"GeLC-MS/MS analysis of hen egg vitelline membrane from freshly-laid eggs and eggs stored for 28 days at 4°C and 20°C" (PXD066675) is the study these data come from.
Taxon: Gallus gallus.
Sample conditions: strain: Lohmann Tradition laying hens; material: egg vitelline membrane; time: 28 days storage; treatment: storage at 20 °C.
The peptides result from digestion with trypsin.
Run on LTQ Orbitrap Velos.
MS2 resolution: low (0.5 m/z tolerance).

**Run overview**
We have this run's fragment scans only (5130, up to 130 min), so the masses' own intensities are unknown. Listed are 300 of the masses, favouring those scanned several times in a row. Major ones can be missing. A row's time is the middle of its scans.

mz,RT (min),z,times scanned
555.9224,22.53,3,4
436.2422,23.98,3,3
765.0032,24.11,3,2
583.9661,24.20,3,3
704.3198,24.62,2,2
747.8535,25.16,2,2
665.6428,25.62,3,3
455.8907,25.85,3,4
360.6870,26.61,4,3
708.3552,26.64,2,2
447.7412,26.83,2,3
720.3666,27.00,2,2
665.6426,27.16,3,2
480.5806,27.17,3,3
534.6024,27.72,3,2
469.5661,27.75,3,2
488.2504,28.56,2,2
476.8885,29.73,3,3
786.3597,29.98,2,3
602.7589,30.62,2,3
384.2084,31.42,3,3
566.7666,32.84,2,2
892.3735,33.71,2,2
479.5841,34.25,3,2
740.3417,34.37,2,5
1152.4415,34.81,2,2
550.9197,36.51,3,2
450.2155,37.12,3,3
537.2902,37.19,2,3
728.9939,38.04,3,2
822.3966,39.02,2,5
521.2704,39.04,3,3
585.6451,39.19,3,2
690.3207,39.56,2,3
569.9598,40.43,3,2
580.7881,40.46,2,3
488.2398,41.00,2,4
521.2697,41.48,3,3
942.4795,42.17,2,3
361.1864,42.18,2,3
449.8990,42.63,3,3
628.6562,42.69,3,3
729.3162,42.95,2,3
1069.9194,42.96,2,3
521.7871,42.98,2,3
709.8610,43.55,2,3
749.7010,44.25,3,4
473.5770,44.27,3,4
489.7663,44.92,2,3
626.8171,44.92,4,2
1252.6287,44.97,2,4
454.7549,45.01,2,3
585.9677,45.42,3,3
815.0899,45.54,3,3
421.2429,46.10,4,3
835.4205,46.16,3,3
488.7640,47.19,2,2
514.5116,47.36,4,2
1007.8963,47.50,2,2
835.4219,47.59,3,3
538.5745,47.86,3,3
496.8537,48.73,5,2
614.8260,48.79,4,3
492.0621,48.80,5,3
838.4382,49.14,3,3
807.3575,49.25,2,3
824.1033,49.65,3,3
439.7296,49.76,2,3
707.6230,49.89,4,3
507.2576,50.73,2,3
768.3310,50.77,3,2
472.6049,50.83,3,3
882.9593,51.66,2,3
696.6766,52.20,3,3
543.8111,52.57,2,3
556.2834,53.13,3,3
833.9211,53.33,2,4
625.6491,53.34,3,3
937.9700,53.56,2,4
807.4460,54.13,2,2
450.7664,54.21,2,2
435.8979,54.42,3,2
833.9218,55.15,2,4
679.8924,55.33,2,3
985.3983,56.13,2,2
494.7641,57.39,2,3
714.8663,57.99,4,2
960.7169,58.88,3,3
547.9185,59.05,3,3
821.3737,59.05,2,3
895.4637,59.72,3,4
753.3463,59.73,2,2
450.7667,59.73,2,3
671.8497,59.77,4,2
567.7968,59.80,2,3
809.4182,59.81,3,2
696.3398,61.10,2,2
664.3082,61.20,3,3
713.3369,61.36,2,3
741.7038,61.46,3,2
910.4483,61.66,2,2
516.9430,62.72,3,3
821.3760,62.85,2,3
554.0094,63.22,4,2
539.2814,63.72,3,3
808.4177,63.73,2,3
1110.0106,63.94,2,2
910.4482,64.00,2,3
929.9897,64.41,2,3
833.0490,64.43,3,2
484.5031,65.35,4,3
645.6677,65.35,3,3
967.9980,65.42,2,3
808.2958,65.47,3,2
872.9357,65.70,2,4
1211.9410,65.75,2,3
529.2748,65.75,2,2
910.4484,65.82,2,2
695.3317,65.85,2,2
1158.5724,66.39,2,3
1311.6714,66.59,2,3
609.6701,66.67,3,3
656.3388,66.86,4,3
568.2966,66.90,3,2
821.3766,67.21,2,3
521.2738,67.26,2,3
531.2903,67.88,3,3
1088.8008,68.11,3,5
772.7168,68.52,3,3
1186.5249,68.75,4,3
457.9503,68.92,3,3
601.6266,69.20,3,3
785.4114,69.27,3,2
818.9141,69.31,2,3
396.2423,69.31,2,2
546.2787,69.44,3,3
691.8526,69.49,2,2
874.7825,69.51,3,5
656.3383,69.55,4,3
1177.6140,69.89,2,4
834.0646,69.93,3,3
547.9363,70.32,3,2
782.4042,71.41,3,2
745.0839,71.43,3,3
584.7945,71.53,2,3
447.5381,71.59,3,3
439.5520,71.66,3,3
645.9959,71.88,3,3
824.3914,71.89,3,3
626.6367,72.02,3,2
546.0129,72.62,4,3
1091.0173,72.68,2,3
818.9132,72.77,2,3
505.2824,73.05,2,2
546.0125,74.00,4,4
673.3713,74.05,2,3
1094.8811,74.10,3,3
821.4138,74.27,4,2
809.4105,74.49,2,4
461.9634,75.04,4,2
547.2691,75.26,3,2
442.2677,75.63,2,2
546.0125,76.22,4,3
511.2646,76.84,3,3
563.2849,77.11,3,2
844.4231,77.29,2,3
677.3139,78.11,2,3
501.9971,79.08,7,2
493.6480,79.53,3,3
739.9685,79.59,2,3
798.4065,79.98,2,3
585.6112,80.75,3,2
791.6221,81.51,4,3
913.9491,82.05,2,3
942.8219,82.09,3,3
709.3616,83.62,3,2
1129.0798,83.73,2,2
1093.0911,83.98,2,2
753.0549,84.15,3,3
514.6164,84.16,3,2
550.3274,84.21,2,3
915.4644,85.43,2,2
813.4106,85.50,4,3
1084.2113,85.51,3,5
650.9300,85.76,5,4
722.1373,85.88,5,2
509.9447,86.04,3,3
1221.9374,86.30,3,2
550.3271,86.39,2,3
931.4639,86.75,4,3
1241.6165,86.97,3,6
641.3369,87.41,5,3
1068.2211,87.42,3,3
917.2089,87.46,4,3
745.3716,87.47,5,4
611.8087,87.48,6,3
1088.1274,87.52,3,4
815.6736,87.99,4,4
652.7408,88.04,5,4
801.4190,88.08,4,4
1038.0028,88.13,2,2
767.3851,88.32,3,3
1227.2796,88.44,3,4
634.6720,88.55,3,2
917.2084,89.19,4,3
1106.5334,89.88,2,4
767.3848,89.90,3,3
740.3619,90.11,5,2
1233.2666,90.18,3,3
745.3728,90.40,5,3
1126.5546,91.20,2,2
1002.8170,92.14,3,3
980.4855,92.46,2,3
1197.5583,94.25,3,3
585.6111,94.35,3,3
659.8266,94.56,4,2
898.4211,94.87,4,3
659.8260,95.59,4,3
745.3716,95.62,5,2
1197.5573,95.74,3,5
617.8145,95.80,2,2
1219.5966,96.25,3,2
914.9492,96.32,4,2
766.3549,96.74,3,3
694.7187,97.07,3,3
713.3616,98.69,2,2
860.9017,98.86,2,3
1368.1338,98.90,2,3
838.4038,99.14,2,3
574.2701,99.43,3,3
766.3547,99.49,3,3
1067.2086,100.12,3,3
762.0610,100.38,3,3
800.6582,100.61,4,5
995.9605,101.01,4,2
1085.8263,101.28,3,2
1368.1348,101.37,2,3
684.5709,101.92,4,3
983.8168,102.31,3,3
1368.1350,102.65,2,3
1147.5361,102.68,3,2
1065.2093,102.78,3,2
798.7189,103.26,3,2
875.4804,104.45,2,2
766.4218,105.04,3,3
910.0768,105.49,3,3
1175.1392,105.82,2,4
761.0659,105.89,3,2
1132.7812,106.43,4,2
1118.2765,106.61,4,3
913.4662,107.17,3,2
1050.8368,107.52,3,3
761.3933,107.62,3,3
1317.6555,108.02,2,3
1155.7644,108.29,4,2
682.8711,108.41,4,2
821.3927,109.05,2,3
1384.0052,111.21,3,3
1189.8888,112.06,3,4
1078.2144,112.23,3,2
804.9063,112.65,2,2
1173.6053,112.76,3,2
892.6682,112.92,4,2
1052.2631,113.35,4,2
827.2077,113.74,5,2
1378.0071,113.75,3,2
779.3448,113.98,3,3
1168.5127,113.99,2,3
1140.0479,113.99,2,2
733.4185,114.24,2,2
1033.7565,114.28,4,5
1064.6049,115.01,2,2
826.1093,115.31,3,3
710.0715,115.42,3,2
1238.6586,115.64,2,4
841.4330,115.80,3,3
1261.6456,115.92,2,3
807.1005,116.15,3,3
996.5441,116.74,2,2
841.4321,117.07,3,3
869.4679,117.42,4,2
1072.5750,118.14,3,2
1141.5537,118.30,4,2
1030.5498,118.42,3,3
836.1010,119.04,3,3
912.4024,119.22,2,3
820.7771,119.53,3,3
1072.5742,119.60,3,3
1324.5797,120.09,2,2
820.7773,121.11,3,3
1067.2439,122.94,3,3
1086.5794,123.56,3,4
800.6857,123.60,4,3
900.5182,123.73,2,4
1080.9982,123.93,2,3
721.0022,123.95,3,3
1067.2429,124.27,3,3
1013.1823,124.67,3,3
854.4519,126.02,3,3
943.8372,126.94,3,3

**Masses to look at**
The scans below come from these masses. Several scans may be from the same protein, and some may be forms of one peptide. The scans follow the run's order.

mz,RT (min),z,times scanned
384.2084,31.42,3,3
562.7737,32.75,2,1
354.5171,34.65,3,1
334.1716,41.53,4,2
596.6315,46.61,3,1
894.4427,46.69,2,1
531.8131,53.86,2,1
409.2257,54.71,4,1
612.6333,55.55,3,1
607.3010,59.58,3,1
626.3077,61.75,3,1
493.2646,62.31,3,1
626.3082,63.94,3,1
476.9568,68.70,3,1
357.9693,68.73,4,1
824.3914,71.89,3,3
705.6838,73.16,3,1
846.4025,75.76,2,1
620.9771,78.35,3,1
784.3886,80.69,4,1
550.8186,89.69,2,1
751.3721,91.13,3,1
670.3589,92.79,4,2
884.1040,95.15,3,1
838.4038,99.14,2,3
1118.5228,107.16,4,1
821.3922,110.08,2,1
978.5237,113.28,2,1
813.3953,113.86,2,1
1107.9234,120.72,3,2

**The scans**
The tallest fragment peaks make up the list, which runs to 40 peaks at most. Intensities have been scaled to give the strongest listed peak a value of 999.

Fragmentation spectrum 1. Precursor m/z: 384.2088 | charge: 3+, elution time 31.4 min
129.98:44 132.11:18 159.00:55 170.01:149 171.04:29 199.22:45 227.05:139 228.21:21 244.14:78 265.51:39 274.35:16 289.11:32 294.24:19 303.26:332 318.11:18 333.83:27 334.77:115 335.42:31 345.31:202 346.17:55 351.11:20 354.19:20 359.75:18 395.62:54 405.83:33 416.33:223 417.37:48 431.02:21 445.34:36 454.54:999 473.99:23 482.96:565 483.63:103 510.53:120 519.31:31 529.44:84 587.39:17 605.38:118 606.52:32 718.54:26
Sequences that fit:
- WGPGSHLAAVR, probability 0.99
Source protein: Ovocleidin-17 (Q9PRS8)
Ion assignments: 244.14 is b2; 333.83 is y6^2+; 345.31 is y3; 405.83 is y8^2+; 416.33 is y4; 417.37 is y4 isotope; 454.54 is y9^2+; 482.96 is y10^2+; 529.44 is y5

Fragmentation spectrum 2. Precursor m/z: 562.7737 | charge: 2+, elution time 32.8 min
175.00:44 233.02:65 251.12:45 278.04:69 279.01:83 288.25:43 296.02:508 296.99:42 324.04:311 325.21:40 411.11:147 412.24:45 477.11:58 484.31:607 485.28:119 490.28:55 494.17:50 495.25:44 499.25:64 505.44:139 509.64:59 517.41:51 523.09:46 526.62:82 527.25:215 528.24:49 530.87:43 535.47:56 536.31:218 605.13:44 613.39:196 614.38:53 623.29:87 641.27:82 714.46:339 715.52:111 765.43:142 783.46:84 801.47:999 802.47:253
Sequences that fit:
- C[+57.0215]YSTEPVLR, probability 0.99
Source protein: Vitellogenin-2 (VTG2, P02845)
Ion assignments: 175.00 is y1; 288.25 is y2; 296.02 is a2; 324.04 is b2; 411.11 is b3; 412.24 is b3 isotope; 484.31 is y4; 485.28 is y4 isotope; 494.17 is b4-H2O; 613.39 is y5; 614.38 is y5 isotope; 623.29 is b5-H2O; 641.27 is b5; 714.46 is y6; 715.52 is y6 isotope; 783.46 is y7-H2O; 801.47 is y7; 802.47 is y7 isotope

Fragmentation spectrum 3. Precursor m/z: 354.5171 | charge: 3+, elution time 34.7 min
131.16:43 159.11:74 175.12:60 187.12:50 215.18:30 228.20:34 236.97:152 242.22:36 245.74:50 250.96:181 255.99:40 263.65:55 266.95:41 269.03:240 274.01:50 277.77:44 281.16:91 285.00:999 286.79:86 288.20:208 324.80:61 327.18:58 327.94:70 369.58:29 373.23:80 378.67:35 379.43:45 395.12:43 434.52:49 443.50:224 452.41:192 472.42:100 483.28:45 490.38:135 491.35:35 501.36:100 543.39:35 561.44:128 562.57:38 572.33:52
Sequences that fit:
- GTDVQAW[+15.9949]IR, probability 0.90
Source protein: Lysozyme C (LYZ, P00698)
Ion assignments: 131.16 is a2; 159.11 is b2; 175.12 is y1; 274.01 is b3; 281.16 is y4^2+; 286.79 is b6^2+; 288.20 is y2; 373.23 is b4; 443.50 is y7-H2O^2+; 452.41 is y7^2+; 472.42 is y3-H2O; 490.38 is y3; 491.35 is y3 isotope; 501.36 is b5; 561.44 is y4; 562.57 is y4 isotope; 572.33 is b6

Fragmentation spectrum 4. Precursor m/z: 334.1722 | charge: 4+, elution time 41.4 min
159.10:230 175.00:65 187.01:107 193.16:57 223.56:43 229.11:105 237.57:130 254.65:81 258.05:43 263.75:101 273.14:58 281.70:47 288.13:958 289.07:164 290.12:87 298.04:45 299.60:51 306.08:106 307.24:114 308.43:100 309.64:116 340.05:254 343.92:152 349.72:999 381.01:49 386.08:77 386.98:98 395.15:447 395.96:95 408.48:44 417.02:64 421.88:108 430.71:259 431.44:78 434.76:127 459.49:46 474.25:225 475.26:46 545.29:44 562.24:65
Sequences that fit:
- C[+57.0215]KGTDVQAWIR, probability 0.99
Source protein: Lysozyme C (LYZ, P00698)
Ion assignments: 159.10 is W immonium; 175.00 is y1; 237.57 is y3^2+; 281.70 is b5^2+; 288.13 is y2; 386.98 is y6^2+; 395.15 is b7^2+; 421.88 is b8-H2O^2+; 430.71 is b8^2+; 474.25 is y3; 475.26 is y3 isotope; 545.29 is y4; 562.24 is b5

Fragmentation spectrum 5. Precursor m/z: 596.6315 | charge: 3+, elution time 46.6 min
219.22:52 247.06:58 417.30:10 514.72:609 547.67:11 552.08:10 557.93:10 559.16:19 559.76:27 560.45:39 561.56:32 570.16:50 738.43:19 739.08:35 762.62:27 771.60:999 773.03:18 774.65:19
Sequences that fit:
- FVPSKDNPEEEVLER, probability 0.90
Source protein: Joining chain of multimeric IgA and IgM (JCHAIN, E1BY93)
Ion assignments: 219.22 is a2; 247.06 is b2; 514.72 is y13^3+; 762.62 is y13-H2O^2+; 771.60 is y13^2+

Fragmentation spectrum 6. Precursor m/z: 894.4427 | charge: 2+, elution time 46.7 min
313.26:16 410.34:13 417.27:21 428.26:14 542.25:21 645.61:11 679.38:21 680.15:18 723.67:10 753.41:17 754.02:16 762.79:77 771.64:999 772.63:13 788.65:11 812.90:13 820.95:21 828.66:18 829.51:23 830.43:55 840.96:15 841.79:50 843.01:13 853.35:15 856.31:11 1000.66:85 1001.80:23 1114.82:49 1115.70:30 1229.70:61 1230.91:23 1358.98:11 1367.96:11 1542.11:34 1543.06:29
Sequences that fit:
- FVPSKDNPEEEVLER, probability 0.99
Source protein: Joining chain of multimeric IgA and IgM (JCHAIN, E1BY93)
Ion assignments: 417.27 is y3; 542.25 is b5-NH3; 679.38 is y11^2+; 762.79 is y13-H2O^2+; 771.64 is y13^2+; 820.95 is y14^2+; 1000.66 is y8; 1001.80 is y8 isotope; 1114.82 is y9; 1229.70 is y10; 1542.11 is y13; 1543.06 is y13 isotope

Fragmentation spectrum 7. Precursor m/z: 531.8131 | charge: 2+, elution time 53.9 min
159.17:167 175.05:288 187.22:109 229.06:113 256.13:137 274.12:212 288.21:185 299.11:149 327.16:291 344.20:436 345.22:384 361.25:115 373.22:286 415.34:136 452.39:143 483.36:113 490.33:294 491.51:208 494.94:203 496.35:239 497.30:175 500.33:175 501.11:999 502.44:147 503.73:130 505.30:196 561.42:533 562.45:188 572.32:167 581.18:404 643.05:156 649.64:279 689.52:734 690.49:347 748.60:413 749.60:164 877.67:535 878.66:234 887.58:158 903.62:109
Sequences that fit:
- K[+57.0215]EVFELLK, probability 0.50
- [+57.0215]-KEVFELLK, probability 0.35
Positional isomers that this scan does not fully resolve.
Source protein: Uromodulin (UMOD, A0A8V0ZX78)
Ion assignments for the leading candidate: 502.44 is y4; 561.42 is b4; 562.45 is b4 isotope; 649.64 is y5; 748.60 is y6; 749.60 is y6 isotope; 877.67 is y7; 878.66 is y7 isotope

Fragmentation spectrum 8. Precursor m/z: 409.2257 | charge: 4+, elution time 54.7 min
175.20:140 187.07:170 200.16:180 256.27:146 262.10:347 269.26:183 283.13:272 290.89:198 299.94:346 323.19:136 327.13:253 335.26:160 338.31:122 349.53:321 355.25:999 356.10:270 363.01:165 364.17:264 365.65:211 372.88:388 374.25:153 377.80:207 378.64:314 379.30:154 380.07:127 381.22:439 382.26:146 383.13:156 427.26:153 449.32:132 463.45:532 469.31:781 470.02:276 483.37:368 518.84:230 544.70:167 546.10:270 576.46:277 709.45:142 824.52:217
Sequences that fit:
- RVVKDVLDYFHSR, probability 0.99
Source protein: Retinoic acid receptor responder protein 2 (A0A0K0PUH6)
Ion assignments: 175.20 is y1; 200.16 is y3^2+; 256.27 is b2; 262.10 is y2; 299.94 is b5^2+; 327.13 is a3; 338.31 is b3-NH3; 349.53 is b6^2+; 355.25 is b3; 356.10 is b3 isotope; 463.45 is b8^2+; 469.31 is y7^2+; 483.37 is b4; 518.84 is y8^2+; 544.70 is b9^2+; 546.10 is y4; 576.46 is y9^2+; 709.45 is y5; 824.52 is y6

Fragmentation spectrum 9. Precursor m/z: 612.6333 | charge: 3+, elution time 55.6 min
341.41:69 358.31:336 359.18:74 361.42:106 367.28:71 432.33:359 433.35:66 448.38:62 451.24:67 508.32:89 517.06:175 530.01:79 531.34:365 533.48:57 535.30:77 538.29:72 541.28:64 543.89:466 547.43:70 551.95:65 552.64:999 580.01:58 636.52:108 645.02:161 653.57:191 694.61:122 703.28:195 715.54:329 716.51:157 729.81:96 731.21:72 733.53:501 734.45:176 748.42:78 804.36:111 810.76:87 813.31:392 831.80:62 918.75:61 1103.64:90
Sequences that fit:
- KIVSDGNGM[+15.9949]NAW[+15.9949]VAWR, probability 0.70
Source protein: Lysozyme C (LYZ, P00698), if the peptide is right
Ion assignments: 341.41 is b3; 361.42 is y2; 367.28 is y5^2+; 432.33 is y3; 433.35 is y3 isotope; 517.06 is b10^2+; 531.34 is y4; 533.48 is y8^2+; 552.64 is b11^2+; 653.57 is b12^2+; 703.28 is b13^2+; 715.54 is y5-H2O; 716.51 is y5-H2O isotope; 729.81 is b14-H2O^2+ or b14-NH3^2+; 733.53 is y5; 734.45 is y5 isotope; 748.42 is y13^2+; 804.36 is y6; 831.80 is b15^2+; 1103.64 is b11

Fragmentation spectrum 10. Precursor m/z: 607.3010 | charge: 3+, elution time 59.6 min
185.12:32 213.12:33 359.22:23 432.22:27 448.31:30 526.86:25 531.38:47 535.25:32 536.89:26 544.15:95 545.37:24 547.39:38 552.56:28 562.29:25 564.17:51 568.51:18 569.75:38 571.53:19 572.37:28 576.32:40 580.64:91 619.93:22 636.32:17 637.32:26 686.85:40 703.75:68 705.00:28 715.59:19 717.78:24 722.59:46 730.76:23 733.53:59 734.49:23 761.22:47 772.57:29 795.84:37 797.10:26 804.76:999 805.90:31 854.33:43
Sequences that fit:
- KIVSDGNGMNAWVAW[+15.9949]R, probability 0.35
Source protein: Lysozyme C (LYZ, P00698), if the peptide is right
Ion assignments: 448.31 is y3; 544.15 is b11^2+; 547.39 is y4; 722.59 is b14^2+; 733.53 is y5; 734.49 is y5 isotope; 804.76 is y6; 805.90 is y6 isotope

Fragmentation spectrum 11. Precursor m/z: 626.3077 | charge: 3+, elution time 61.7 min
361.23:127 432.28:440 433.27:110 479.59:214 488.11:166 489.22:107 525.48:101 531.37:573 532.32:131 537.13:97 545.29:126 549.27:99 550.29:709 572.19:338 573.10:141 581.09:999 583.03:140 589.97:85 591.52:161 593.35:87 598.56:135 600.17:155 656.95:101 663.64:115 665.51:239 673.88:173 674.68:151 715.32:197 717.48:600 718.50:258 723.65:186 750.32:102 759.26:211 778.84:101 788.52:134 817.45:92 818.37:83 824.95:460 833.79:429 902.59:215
Sequences that fit:
- KIVSD[+57.0215]GNGM[+15.9949]NAWVAWR, probability 0.35
- [+57.0215]-KIVSDGNGM[+15.9949]NAWVAWR, probability 0.20
- K[+57.0215]IVSDGNGM[+15.9949]NAWVAWR, probability 0.15
Positional isomers that this scan does not fully resolve.
Source protein: Lysozyme C (LYZ, P00698), if the peptide is right
Ion assignments for the leading candidate: 361.23 is y2; 432.28 is y3; 433.27 is y3 isotope; 525.48 is y8^2+; 531.37 is y4; 532.32 is y4 isotope; 581.09 is b11^2+; 673.88 is b12^2+; 717.48 is y5; 718.50 is y5 isotope; 723.65 is b13^2+; 759.26 is b14^2+; 788.52 is y6; 902.59 is y7

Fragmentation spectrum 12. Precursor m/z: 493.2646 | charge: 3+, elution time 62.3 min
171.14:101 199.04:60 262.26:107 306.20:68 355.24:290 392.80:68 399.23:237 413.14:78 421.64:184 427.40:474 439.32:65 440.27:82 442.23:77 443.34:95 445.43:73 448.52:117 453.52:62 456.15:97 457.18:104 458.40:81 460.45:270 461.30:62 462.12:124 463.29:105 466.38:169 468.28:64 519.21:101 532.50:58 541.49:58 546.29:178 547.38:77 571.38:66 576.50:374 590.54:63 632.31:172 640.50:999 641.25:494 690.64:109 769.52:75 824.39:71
Relative to scan 8, this peptide measures about 156.10 Da lighter. Recurring here: that scan's y2, y4, y6, y8^2+ and y9^2+. Shifted by that mass: that scan's b3 to 199.04 (b2 here).
Sequences that fit:
- VVKDVLDYFHSR, probability 0.99
Source protein: Retinoic acid receptor responder protein 2 (A0A0K0PUH6)
Ion assignments: 171.14 is a2; 199.04 is b2; 262.26 is y2; 355.24 is y5^2+; 399.23 is y3; 427.40 is y10^3+; 442.23 is b4; 460.45 is y11^3+ or y7-H2O^2+; 519.21 is y8^2+; 541.49 is b5; 546.29 is y4; 547.38 is y4 isotope; 576.50 is y9^2+; 640.50 is y10^2+; 769.52 is b7; 824.39 is y6

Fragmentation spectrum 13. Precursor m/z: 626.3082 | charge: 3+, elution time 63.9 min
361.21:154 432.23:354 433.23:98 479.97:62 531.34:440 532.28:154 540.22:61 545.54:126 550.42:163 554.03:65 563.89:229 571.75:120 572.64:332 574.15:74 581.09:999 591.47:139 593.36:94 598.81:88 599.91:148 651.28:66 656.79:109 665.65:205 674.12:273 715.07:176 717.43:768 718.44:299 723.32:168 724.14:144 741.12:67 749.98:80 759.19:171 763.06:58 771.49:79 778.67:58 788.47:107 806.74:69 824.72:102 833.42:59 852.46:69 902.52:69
Sequences that fit:
- [+57.0215]-KIVSDGNGM[+15.9949]NAWVAWR, probability 0.30
- KIVSD[+57.0215]GNGM[+15.9949]NAWVAWR, probability 0.20
- K[+57.0215]IVSDGNGM[+15.9949]NAWVAWR, probability 0.20
Positional isomers that this scan does not fully resolve.
Source protein: Lysozyme C (LYZ, P00698), if the peptide is right
Ion assignments for the leading candidate: 361.21 is y2; 432.23 is y3; 433.23 is y3 isotope; 531.34 is y4; 532.28 is y4 isotope; 545.54 is b10^2+; 554.03 is y9^2+; 571.75 is b11-H2O^2+; 581.09 is b11^2+; 674.12 is b12^2+; 717.43 is y5; 718.44 is y5 isotope; 723.32 is b13^2+; 749.98 is b14-H2O^2+; 759.19 is b14^2+; 788.47 is y6; 902.52 is y7

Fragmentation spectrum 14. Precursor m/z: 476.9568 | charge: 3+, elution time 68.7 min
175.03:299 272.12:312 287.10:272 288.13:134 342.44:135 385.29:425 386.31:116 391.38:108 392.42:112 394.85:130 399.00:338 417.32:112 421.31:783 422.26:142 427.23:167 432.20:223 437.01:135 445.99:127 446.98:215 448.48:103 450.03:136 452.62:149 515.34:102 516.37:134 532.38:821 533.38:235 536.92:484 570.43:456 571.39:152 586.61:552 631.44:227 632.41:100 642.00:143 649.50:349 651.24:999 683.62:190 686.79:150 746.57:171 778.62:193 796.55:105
Sequences that fit:
- KEVFELLK[+57.0215]IPR, probability 0.75
Source protein: Uromodulin (UMOD, A0A8V0ZX78), if the peptide is right
Ion assignments: 175.03 is y1; 272.12 is y2; 342.44 is y5^2+; 385.29 is y3; 386.31 is y3 isotope; 399.00 is y6^2+; 421.31 is b7-H2O^2+; 536.92 is y8^2+; 570.43 is y4; 571.39 is y4 isotope; 586.61 is y9^2+; 651.24 is y10^2+; 683.62 is y5; 746.57 is b6; 796.55 is y6

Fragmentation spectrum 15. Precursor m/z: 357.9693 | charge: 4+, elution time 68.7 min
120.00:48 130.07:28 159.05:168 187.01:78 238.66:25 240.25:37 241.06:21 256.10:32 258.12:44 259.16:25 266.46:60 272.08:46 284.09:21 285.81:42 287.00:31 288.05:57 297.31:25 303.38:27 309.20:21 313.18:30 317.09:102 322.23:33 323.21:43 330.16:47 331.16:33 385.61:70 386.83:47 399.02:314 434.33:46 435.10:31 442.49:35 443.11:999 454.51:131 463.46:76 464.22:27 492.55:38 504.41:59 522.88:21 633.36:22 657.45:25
Sequences that fit:
- KEVFELLK[+57.0215]IPR, probability 0.75
Source protein: Uromodulin (UMOD, A0A8V0ZX78), if the peptide is right
Ion assignments: 120.00 is F immonium; 258.12 is b2; 272.08 is y2; 317.09 is b5^2+; 399.02 is y6^2+; 454.51 is y7-H2O^2+; 463.46 is y7^2+; 504.41 is b4; 522.88 is b8^2+; 633.36 is b5

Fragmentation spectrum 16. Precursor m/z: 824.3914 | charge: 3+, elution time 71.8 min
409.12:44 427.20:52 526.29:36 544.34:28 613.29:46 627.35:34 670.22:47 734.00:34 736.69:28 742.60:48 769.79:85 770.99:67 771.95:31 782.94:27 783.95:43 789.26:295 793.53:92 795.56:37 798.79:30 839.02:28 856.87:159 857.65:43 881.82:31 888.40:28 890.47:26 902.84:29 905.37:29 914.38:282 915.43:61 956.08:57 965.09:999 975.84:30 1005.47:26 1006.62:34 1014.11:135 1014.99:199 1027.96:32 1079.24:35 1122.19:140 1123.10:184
Sequences that fit:
- EVSEVTDSSAQIHWC[+57.0215]APNSVVR, probability 0.99
Source protein: Leucine rich repeat neuronal 4 (LRRN4, A0A8V0Z6Z2)
Ion assignments: 427.20 is b4-H2O; 526.29 is b5-H2O; 544.34 is b5; 627.35 is b6-H2O; 734.00 is y12^2+; 769.79 is y13^2+; 914.38 is y16^2+; 1005.47 is b10; 1006.62 is b18^2+; 1014.11 is y18^2+; 1122.19 is y20^2+

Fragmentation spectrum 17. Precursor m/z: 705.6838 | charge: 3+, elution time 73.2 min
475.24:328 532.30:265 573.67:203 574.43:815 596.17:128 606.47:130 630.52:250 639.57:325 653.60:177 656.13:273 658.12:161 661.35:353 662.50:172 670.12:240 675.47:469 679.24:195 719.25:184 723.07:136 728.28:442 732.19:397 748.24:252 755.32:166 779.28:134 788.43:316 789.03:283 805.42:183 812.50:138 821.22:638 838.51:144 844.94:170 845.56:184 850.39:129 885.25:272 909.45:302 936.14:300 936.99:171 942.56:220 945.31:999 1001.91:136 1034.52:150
Sequences that fit:
- LLAELLNASRGGDGSGEGADGR, probability 0.99
Source protein: Ovocleidin-17 (Q9PRS8)
Ion assignments: 475.24 is y5; 596.17 is y13^2+; 630.52 is y20^3+ or y14-H2O^2+; 639.57 is y14^2+; 653.60 is b6; 656.13 is b13^2+; 661.35 is y7; 662.50 is y7 isotope; 728.28 is b15^2+; 732.19 is y16^2+; 748.24 is y8; 788.43 is y17^2+; 805.42 is y9; 821.22 is b17^2+; 838.51 is b8; 844.94 is y18^2+; 885.25 is b19^2+; 909.45 is y19^2+; 942.56 is b20^2+; 945.31 is y20^2+; 1001.91 is y21^2+; 1034.52 is y12

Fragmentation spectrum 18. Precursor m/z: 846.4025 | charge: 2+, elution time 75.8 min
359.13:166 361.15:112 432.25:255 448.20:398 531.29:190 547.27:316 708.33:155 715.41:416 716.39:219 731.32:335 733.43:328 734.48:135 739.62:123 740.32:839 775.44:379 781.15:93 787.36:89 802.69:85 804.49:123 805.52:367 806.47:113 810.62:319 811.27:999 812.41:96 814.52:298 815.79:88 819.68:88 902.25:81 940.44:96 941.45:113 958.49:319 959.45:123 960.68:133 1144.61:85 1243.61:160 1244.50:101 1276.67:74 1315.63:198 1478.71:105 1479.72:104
Sequences that fit:
- IVSDGNGMNAWVAW[+15.9949]R, probability 0.25
- IVSDGNGMNAW[+15.9949]VAWR, probability 0.15
Positional isomers that this scan does not fully resolve.
Source protein: Lysozyme C (LYZ, P00698), if the peptide is right
Ion assignments for the leading candidate: 359.13 is y2-H2O; 448.20 is y3; 547.27 is y4; 715.41 is y5-H2O; 731.32 is y13-H2O^2+; 733.43 is y5; 734.48 is y5 isotope; 740.32 is y13^2+; 787.36 is y6-NH3; 804.49 is y6; 941.45 is b10-H2O; 959.45 is b10; 1315.63 is b13

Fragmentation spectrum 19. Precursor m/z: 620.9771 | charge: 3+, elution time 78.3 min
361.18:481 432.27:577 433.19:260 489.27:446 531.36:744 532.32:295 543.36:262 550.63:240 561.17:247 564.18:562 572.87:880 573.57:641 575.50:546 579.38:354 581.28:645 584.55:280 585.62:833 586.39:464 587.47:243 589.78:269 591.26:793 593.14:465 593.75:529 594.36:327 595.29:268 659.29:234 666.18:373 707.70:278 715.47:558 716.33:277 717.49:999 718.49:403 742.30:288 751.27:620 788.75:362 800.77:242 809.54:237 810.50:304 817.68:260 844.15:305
Sequences that fit:
- KIVSDGNGM[+57.0215]NAWVAWR, probability 0.15
- [+57.0215]-KIVSDGNGMNAWVAWR, probability 0.10
- KIVSD[+57.0215]GNGMNAWVAWR, probability 0.05
- K[+57.0215]IVSDGNGMNAWVAWR, probability 0.05
Positional isomers that this scan does not fully resolve.
Source protein: Lysozyme C (LYZ, P00698), if the peptide is right
Ion assignments for the leading candidate: 361.18 is y2; 432.27 is y3; 531.36 is y4; 532.32 is y4 isotope; 543.36 is b5; 572.87 is b11^2+; 666.18 is b12^2+; 715.47 is b13^2+; 717.49 is y5 or y12^2+; 751.27 is b14^2+; 810.50 is y14^2+; 844.15 is b15^2+

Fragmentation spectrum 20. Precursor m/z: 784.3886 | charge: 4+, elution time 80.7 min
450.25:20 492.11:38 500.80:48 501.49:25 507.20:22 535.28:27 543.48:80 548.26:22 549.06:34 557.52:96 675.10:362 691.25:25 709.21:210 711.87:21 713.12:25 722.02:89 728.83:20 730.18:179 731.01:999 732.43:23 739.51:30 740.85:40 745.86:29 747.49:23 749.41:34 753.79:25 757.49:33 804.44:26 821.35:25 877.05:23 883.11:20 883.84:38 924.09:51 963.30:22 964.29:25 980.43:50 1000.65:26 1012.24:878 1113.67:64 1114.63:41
Sequences that fit:
- TPGSRNLC[+57.0215]NIPC[+57.0215]SALLSSDITASVNC[+57.0215]AKK, probability 0.90
Source protein: Lysozyme C (LYZ, P00698)
Ion assignments: 557.52 is b10^2+; 675.10 is y19^3+; 709.21 is b7-NH3; 747.49 is y14^2+; 821.35 is b15^2+; 1000.65 is b9; 1113.67 is b10; 1114.63 is b10 isotope

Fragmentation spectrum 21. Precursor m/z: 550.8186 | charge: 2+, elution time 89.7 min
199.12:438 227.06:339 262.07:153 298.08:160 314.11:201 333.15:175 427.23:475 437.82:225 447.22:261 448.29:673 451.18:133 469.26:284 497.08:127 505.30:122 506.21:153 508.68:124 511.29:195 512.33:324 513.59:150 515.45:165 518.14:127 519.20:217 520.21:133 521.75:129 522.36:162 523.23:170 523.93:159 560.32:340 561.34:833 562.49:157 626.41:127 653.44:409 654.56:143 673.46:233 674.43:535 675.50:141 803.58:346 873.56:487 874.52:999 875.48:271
Sequences that fit:
- LLAELLN[+0.9840]ASR, probability 0.98
Source protein: Ovocleidin-17 (Q9PRS8)
Ion assignments: 199.12 is a2; 227.06 is b2; 262.07 is y2; 333.15 is y3; 427.23 is b4; 437.82 is y8^2+; 448.29 is y4; 522.36 is b5-H2O; 561.34 is y5; 562.49 is y5 isotope; 653.44 is b6; 654.56 is b6 isotope; 674.43 is y6; 675.50 is y6 isotope; 803.58 is y7; 874.52 is y8; 875.48 is y8 isotope

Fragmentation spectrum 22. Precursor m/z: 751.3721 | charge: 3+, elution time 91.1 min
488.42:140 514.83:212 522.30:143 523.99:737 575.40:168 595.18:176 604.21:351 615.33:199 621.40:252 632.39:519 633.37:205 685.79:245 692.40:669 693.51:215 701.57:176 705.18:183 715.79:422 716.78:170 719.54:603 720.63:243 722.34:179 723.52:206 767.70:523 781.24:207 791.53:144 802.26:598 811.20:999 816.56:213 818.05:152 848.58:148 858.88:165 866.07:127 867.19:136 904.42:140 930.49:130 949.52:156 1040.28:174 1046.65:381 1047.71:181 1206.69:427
Sequences that fit:
- QVYQISPFNEPTGVAVM[+15.9949]EAR, probability 0.99
Source protein: Vitellogenin-2 (VTG2, P02845)
Ion assignments: 514.83 is y10-H2O^2+; 522.30 is y4; 523.99 is y10^2+; 604.21 is b10^2+; 615.33 is b5-NH3; 621.40 is y5; 632.39 is b5; 633.37 is b5 isotope; 692.40 is y6; 693.51 is y6 isotope; 767.70 is y14^2+; 781.24 is b14^2+; 791.53 is y7; 811.20 is y15^2+; 816.56 is b7; 848.58 is y8; 866.07 is b16^2+; 949.52 is y9; 1046.65 is y10; 1047.71 is y10 isotope; 1206.69 is b10

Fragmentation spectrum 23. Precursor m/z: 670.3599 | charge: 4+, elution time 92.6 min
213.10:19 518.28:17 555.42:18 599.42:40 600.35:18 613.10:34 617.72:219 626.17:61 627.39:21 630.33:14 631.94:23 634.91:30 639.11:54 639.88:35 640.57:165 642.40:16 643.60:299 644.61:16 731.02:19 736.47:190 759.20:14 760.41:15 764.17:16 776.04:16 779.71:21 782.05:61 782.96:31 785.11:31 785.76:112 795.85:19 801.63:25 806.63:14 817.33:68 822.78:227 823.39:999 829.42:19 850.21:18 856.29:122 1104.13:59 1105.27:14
Sequences that fit: no peptide assigned

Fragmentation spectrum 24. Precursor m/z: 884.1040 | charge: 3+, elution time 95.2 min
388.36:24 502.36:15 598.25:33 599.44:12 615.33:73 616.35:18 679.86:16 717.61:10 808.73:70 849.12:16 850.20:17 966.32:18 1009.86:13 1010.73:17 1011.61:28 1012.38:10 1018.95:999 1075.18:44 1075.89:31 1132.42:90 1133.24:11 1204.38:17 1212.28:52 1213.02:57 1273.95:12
Sequences that fit:
- NLC[+57.0215]NIPC[+57.0215]SALLSSDITASVNC[+71.0371]AKK, probability 0.30
Source protein: Lysozyme C (LYZ, P00698), if the peptide is right
Ion assignments: 388.36 is b3; 598.25 is b5-NH3; 599.44 is b5-NH3 isotope; 615.33 is b5; 808.73 is y22^3+; 1018.95 is y19^2+; 1075.18 is y20^2+; 1132.42 is y21^2+; 1212.28 is y22^2+

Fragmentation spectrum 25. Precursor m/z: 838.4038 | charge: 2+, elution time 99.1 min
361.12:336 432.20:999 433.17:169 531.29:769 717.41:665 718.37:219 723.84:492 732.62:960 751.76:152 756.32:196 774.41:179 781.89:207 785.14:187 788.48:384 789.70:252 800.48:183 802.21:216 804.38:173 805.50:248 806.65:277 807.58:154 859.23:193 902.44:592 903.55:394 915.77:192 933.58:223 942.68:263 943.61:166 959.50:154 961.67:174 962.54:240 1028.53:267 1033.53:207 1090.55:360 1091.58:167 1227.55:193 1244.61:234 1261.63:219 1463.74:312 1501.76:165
Sequences that fit:
- IVSDGNGMNAWVAWR, probability 0.99
Source protein: Lysozyme C (LYZ, P00698)
Ion assignments: 361.12 is y2; 432.20 is y3; 433.17 is y3 isotope; 531.29 is y4; 717.41 is y5; 718.37 is y5 isotope; 732.62 is y13^2+; 756.32 is b8-H2O; 774.41 is b8; 781.89 is y14^2+; 788.48 is y6; 902.44 is y7; 903.55 is y7 isotope; 959.50 is b10; 1033.53 is y8; 1090.55 is y9; 1091.58 is y9 isotope; 1227.55 is b12-NH3; 1244.61 is b12; 1261.63 is y11; 1463.74 is y13; 1501.76 is b14

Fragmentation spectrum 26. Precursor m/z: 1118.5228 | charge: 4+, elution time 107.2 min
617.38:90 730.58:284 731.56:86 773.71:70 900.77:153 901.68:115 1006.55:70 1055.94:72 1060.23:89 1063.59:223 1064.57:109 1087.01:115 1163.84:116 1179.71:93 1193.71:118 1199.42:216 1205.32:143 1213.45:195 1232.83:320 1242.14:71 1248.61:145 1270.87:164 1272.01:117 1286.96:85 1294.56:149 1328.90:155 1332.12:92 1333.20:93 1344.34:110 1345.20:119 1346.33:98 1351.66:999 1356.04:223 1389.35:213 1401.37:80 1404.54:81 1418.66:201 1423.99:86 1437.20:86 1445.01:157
Sequences that fit:
- GYSLGNWVC[+57.0215]AAKFESNFNTQATNRN[+0.9840]TDGSTDYGILQINSR, probability 0.15
- GYSLGNWVC[+57.0215]AAKFESNFNTQATN[+0.9840]RNTDGSTDYGILQINSR, probability 0.15
- GYSLGNWVC[+57.0215]AAKFESNFN[+0.9840]TQATNRNTDGSTDYGILQINSR, probability 0.15
- GYSLGNWVC[+57.0215]AAKFESNFNTQ[+0.9840]ATNRNTDGSTDYGILQINSR, probability 0.10
Positional isomers that this scan does not fully resolve.
Source protein: Lysozyme C (LYZ, P00698), if the peptide is right
Ion assignments for the leading candidate: 617.38 is y5; 730.58 is y6; 731.56 is y6 isotope; 900.77 is y8; 1006.55 is y27^3+; 1055.94 is y28^3+; 1063.59 is y9 or y19^2+; 1179.71 is b11; 1242.14 is b34-H2O^3+; 1270.87 is y23^2+; 1344.34 is y24^2+; 1401.37 is y25^2+; 1423.99 is y13; 1445.01 is y26^2+

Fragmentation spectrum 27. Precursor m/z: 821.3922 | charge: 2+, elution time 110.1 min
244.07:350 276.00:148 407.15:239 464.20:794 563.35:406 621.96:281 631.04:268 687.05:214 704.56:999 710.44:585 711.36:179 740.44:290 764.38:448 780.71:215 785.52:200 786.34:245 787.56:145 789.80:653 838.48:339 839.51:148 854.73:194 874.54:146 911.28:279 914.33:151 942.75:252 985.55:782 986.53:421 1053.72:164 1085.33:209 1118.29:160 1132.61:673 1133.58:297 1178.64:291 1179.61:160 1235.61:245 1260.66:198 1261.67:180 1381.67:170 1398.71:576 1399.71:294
Sequences that fit:
- FSFQM[+15.9949]FQFVGYPK, probability 0.99
Source protein: Uromodulin (UMOD, A0A8V0ZX78)
Ion assignments: 244.07 is y2; 407.15 is y3; 464.20 is y4; 563.35 is y5; 631.04 is y10^2+; 704.56 is y11^2+; 710.44 is y6; 711.36 is y6 isotope; 786.34 is b6-H2O; 838.48 is y7; 839.51 is y7 isotope; 914.33 is b7-H2O; 985.55 is y8; 986.53 is y8 isotope; 1132.61 is y9; 1133.58 is y9 isotope; 1178.64 is b9; 1179.61 is b9 isotope; 1235.61 is b10; 1260.66 is y10; 1261.67 is y10 isotope; 1381.67 is b11-NH3; 1398.71 is b11; 1399.71 is b11 isotope

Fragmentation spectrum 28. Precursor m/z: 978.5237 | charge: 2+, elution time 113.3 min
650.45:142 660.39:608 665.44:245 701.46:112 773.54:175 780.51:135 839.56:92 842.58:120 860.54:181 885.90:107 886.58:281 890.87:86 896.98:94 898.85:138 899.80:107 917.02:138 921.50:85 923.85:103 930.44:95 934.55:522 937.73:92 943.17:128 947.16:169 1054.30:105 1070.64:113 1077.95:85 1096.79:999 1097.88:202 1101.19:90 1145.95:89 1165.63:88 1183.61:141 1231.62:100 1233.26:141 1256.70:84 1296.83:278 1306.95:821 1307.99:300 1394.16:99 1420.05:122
Sequences that fit:
- FC[+57.0215]GGDLPLPILIGSNNIR, probability 0.90
Source protein: Ovochymase 1 (OVCH2, A0A8V0ZIX6)
Ion assignments: 650.45 is b6; 660.39 is y6; 773.54 is y7; 842.58 is b8-H2O; 860.54 is b8; 886.58 is y8; 1070.64 is b10; 1096.79 is y10; 1097.88 is y10 isotope; 1165.63 is b11-H2O; 1183.61 is b11; 1296.83 is b12; 1306.95 is y12; 1307.99 is y12 isotope; 1420.05 is y13

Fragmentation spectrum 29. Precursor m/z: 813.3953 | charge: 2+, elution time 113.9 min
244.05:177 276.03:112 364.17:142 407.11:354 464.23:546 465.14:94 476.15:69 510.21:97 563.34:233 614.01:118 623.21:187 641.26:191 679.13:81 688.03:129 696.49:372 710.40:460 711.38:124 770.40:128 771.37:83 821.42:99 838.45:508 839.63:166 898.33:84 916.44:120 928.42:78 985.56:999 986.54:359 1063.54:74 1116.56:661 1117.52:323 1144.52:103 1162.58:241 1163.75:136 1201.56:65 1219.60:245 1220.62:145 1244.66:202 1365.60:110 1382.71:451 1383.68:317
Against scan 27, this peptide measures about 15.99 Da lighter. The peaks in common include that scan's y2, y3, y4, y5, y6, y7 and y8. Shifted by that mass: that scan's b9 to 1162.58, b10 to 1219.60, b11 to 1382.71, y9 to 1116.56, y10 to 1244.66.
Sequences that fit:
- FSFQMFQFVGYPK, probability 0.99
Source protein: Uromodulin (UMOD, A0A8V0ZX78)
Ion assignments: 244.05 is y2; 364.17 is b3-H2O; 407.11 is y3; 464.23 is y4; 465.14 is y4 isotope; 510.21 is b4; 563.34 is y5; 623.21 is b5-H2O; 641.26 is b5; 696.49 is y11^2+; 710.40 is y6; 711.38 is y6 isotope; 770.40 is b6-H2O; 821.42 is y7-NH3; 838.45 is y7; 839.63 is y7 isotope; 898.33 is b7-H2O; 916.44 is b7; 985.56 is y8; 986.54 is y8 isotope; 1063.54 is b8; 1116.56 is y9; 1117.52 is y9 isotope; 1144.52 is b9-H2O; 1162.58 is b9; 1163.75 is b9 isotope; 1201.56 is b10-H2O; 1219.60 is b10; 1220.62 is b10 isotope; 1244.66 is y10; 1365.60 is b11-NH3; 1382.71 is b11; 1383.68 is b11 isotope

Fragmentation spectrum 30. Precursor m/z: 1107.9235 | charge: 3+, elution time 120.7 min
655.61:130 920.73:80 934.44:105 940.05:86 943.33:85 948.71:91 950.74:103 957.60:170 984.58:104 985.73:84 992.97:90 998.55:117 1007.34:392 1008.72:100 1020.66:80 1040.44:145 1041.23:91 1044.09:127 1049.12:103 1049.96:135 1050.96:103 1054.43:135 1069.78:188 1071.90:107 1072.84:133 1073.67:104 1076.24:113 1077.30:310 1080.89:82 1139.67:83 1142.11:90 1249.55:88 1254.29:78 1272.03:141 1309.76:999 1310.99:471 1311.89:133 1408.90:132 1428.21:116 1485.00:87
Sequences that fit:
- LYKTASYLEPYDLLTAAVPITDTLYVM[+15.9949]LK, probability 0.60
Source protein: Uromodulin (UMOD, A0A8V0ZX78), if the peptide is right
Ion assignments: 655.61 is y11^2+; 948.71 is b17-H2O^2+; 957.60 is b17^2+; 998.55 is y8; 1007.34 is b18^2+; 1069.78 is b9 or y19-H2O^2+; 1309.76 is y11

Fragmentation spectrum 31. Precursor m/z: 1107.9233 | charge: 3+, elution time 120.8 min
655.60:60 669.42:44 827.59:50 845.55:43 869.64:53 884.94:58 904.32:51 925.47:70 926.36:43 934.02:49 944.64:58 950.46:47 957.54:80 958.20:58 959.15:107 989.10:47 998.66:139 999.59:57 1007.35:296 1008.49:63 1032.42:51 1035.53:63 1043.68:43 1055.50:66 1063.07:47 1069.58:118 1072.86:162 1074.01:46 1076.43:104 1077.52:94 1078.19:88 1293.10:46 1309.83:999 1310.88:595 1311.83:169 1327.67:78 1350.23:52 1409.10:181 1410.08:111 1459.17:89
Sequences that fit:
- LYKTASYLEPYDLLTAAVPITDTLYVM[+15.9949]LK, probability 0.90
Source protein: Uromodulin (UMOD, A0A8V0ZX78)
Ion assignments: 655.60 is y11^2+; 669.42 is y5; 827.59 is b7; 957.54 is b17^2+; 998.66 is y8; 999.59 is y8 isotope; 1007.35 is b18^2+; 1069.58 is b9; 1309.83 is y11; 1310.88 is y11 isotope

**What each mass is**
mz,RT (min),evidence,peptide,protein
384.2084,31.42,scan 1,WGPGSHLAAVR,Ovocleidin-17 (Q9PRS8)
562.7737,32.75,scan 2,C[+57.0215]YSTEPVLR,VTG2
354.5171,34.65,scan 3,GTDVQAW[+15.9949]IR,LYZ
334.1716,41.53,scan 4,C[+57.0215]KGTDVQAWIR,LYZ
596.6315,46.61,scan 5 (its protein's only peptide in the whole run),FVPSKDNPEEEVLER,JCHAIN (rests on one peptide)
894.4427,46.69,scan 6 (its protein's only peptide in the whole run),FVPSKDNPEEEVLER,JCHAIN (rests on one peptide)
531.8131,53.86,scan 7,K[+57.0215]EVFELLK (site uncertain),UMOD
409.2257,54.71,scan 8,RVVKDVLDYFHSR,Retinoic acid receptor responder protein 2 (A0A0K0PUH6)
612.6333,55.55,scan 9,KIVSDGNGM[+15.9949]NAW[+15.9949]VAWR (uncertain),"LYZ, if the peptide is right"
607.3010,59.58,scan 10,KIVSDGNGMNAWVAW[+15.9949]R (only a guess),"LYZ, if the peptide is right"
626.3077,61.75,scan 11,KIVSD[+57.0215]GNGM[+15.9949]NAWVAWR (only a guess),"LYZ, if the peptide is right"
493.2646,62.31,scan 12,VVKDVLDYFHSR,Retinoic acid receptor responder protein 2 (A0A0K0PUH6)
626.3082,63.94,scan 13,[+57.0215]-KIVSDGNGM[+15.9949]NAWVAWR (only a guess),"LYZ, if the peptide is right"
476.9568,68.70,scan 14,KEVFELLK[+57.0215]IPR (uncertain),"UMOD, if the peptide is right"
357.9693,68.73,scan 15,KEVFELLK[+57.0215]IPR (uncertain),"UMOD, if the peptide is right"
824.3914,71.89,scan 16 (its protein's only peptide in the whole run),EVSEVTDSSAQIHWC[+57.0215]APNSVVR,LRRN4 (rests on one peptide)
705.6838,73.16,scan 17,LLAELLNASRGGDGSGEGADGR,Ovocleidin-17 (Q9PRS8)
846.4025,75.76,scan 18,IVSDGNGMNAWVAW[+15.9949]R (only a guess),"LYZ, if the peptide is right"
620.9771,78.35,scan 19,KIVSDGNGM[+57.0215]NAWVAWR (only a guess),"LYZ, if the peptide is right"
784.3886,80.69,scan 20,TPGSRNLC[+57.0215]NIPC[+57.0215]SALLSSDITASVNC[+57.0215]AKK,LYZ
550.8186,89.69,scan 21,LLAELLN[+0.9840]ASR,Ovocleidin-17 (Q9PRS8)
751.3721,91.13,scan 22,QVYQISPFNEPTGVAVM[+15.9949]EAR,VTG2
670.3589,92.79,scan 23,unknown,-
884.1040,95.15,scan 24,NLC[+57.0215]NIPC[+57.0215]SALLSSDITASVNC[+71.0371]AKK (only a guess),"LYZ, if the peptide is right"
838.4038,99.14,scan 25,IVSDGNGMNAWVAWR,LYZ
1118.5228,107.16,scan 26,GYSLGNWVC[+57.0215]AAKFESNFNTQATNRN[+0.9840]TDGSTDYGILQINSR (only a guess),"LYZ, if the peptide is right"
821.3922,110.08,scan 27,FSFQM[+15.9949]FQFVGYPK,UMOD
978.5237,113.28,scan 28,FC[+57.0215]GGDLPLPILIGSNNIR,OVCH2
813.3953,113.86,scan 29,FSFQMFQFVGYPK,UMOD
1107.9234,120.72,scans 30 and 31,LYKTASYLEPYDLLTAAVPITDTLYVM[+15.9949]LK,UMOD

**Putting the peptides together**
- Scans 1, 17 and 21: 3 peptides of Ovocleidin-17 (Q9PRS8). These scans cover residues 36-46 and 53-74 of its 142 residues.
- Scans 2 and 22: 2 peptides of Vitellogenin-2 (VTG2, P02845). These scans cover residues 240-259 and 1781-1789 of its 1850 residues.
- Scans 3, 4, 20 and 25: 4 peptides of Lysozyme C (LYZ, P00698). These scans cover residues 87-130 and 133-143 of its 147 residues. Scans 9, 10, 11, 13, 18, 19, 24 and 26 may belong here too.
- Scans 7, 27, 29 and 31: 3 peptides of Uromodulin (UMOD, A0A8V0ZX78). These scans cover residues 99-106, 220-248 and 306-318 of its 419 residues. Scans 14, 15 and 30 may belong here too.
- Scans 8 and 12: 2 peptides of Retinoic acid receptor responder protein 2 (A0A0K0PUH6). These scans cover residues 25-37 of its 162 residues.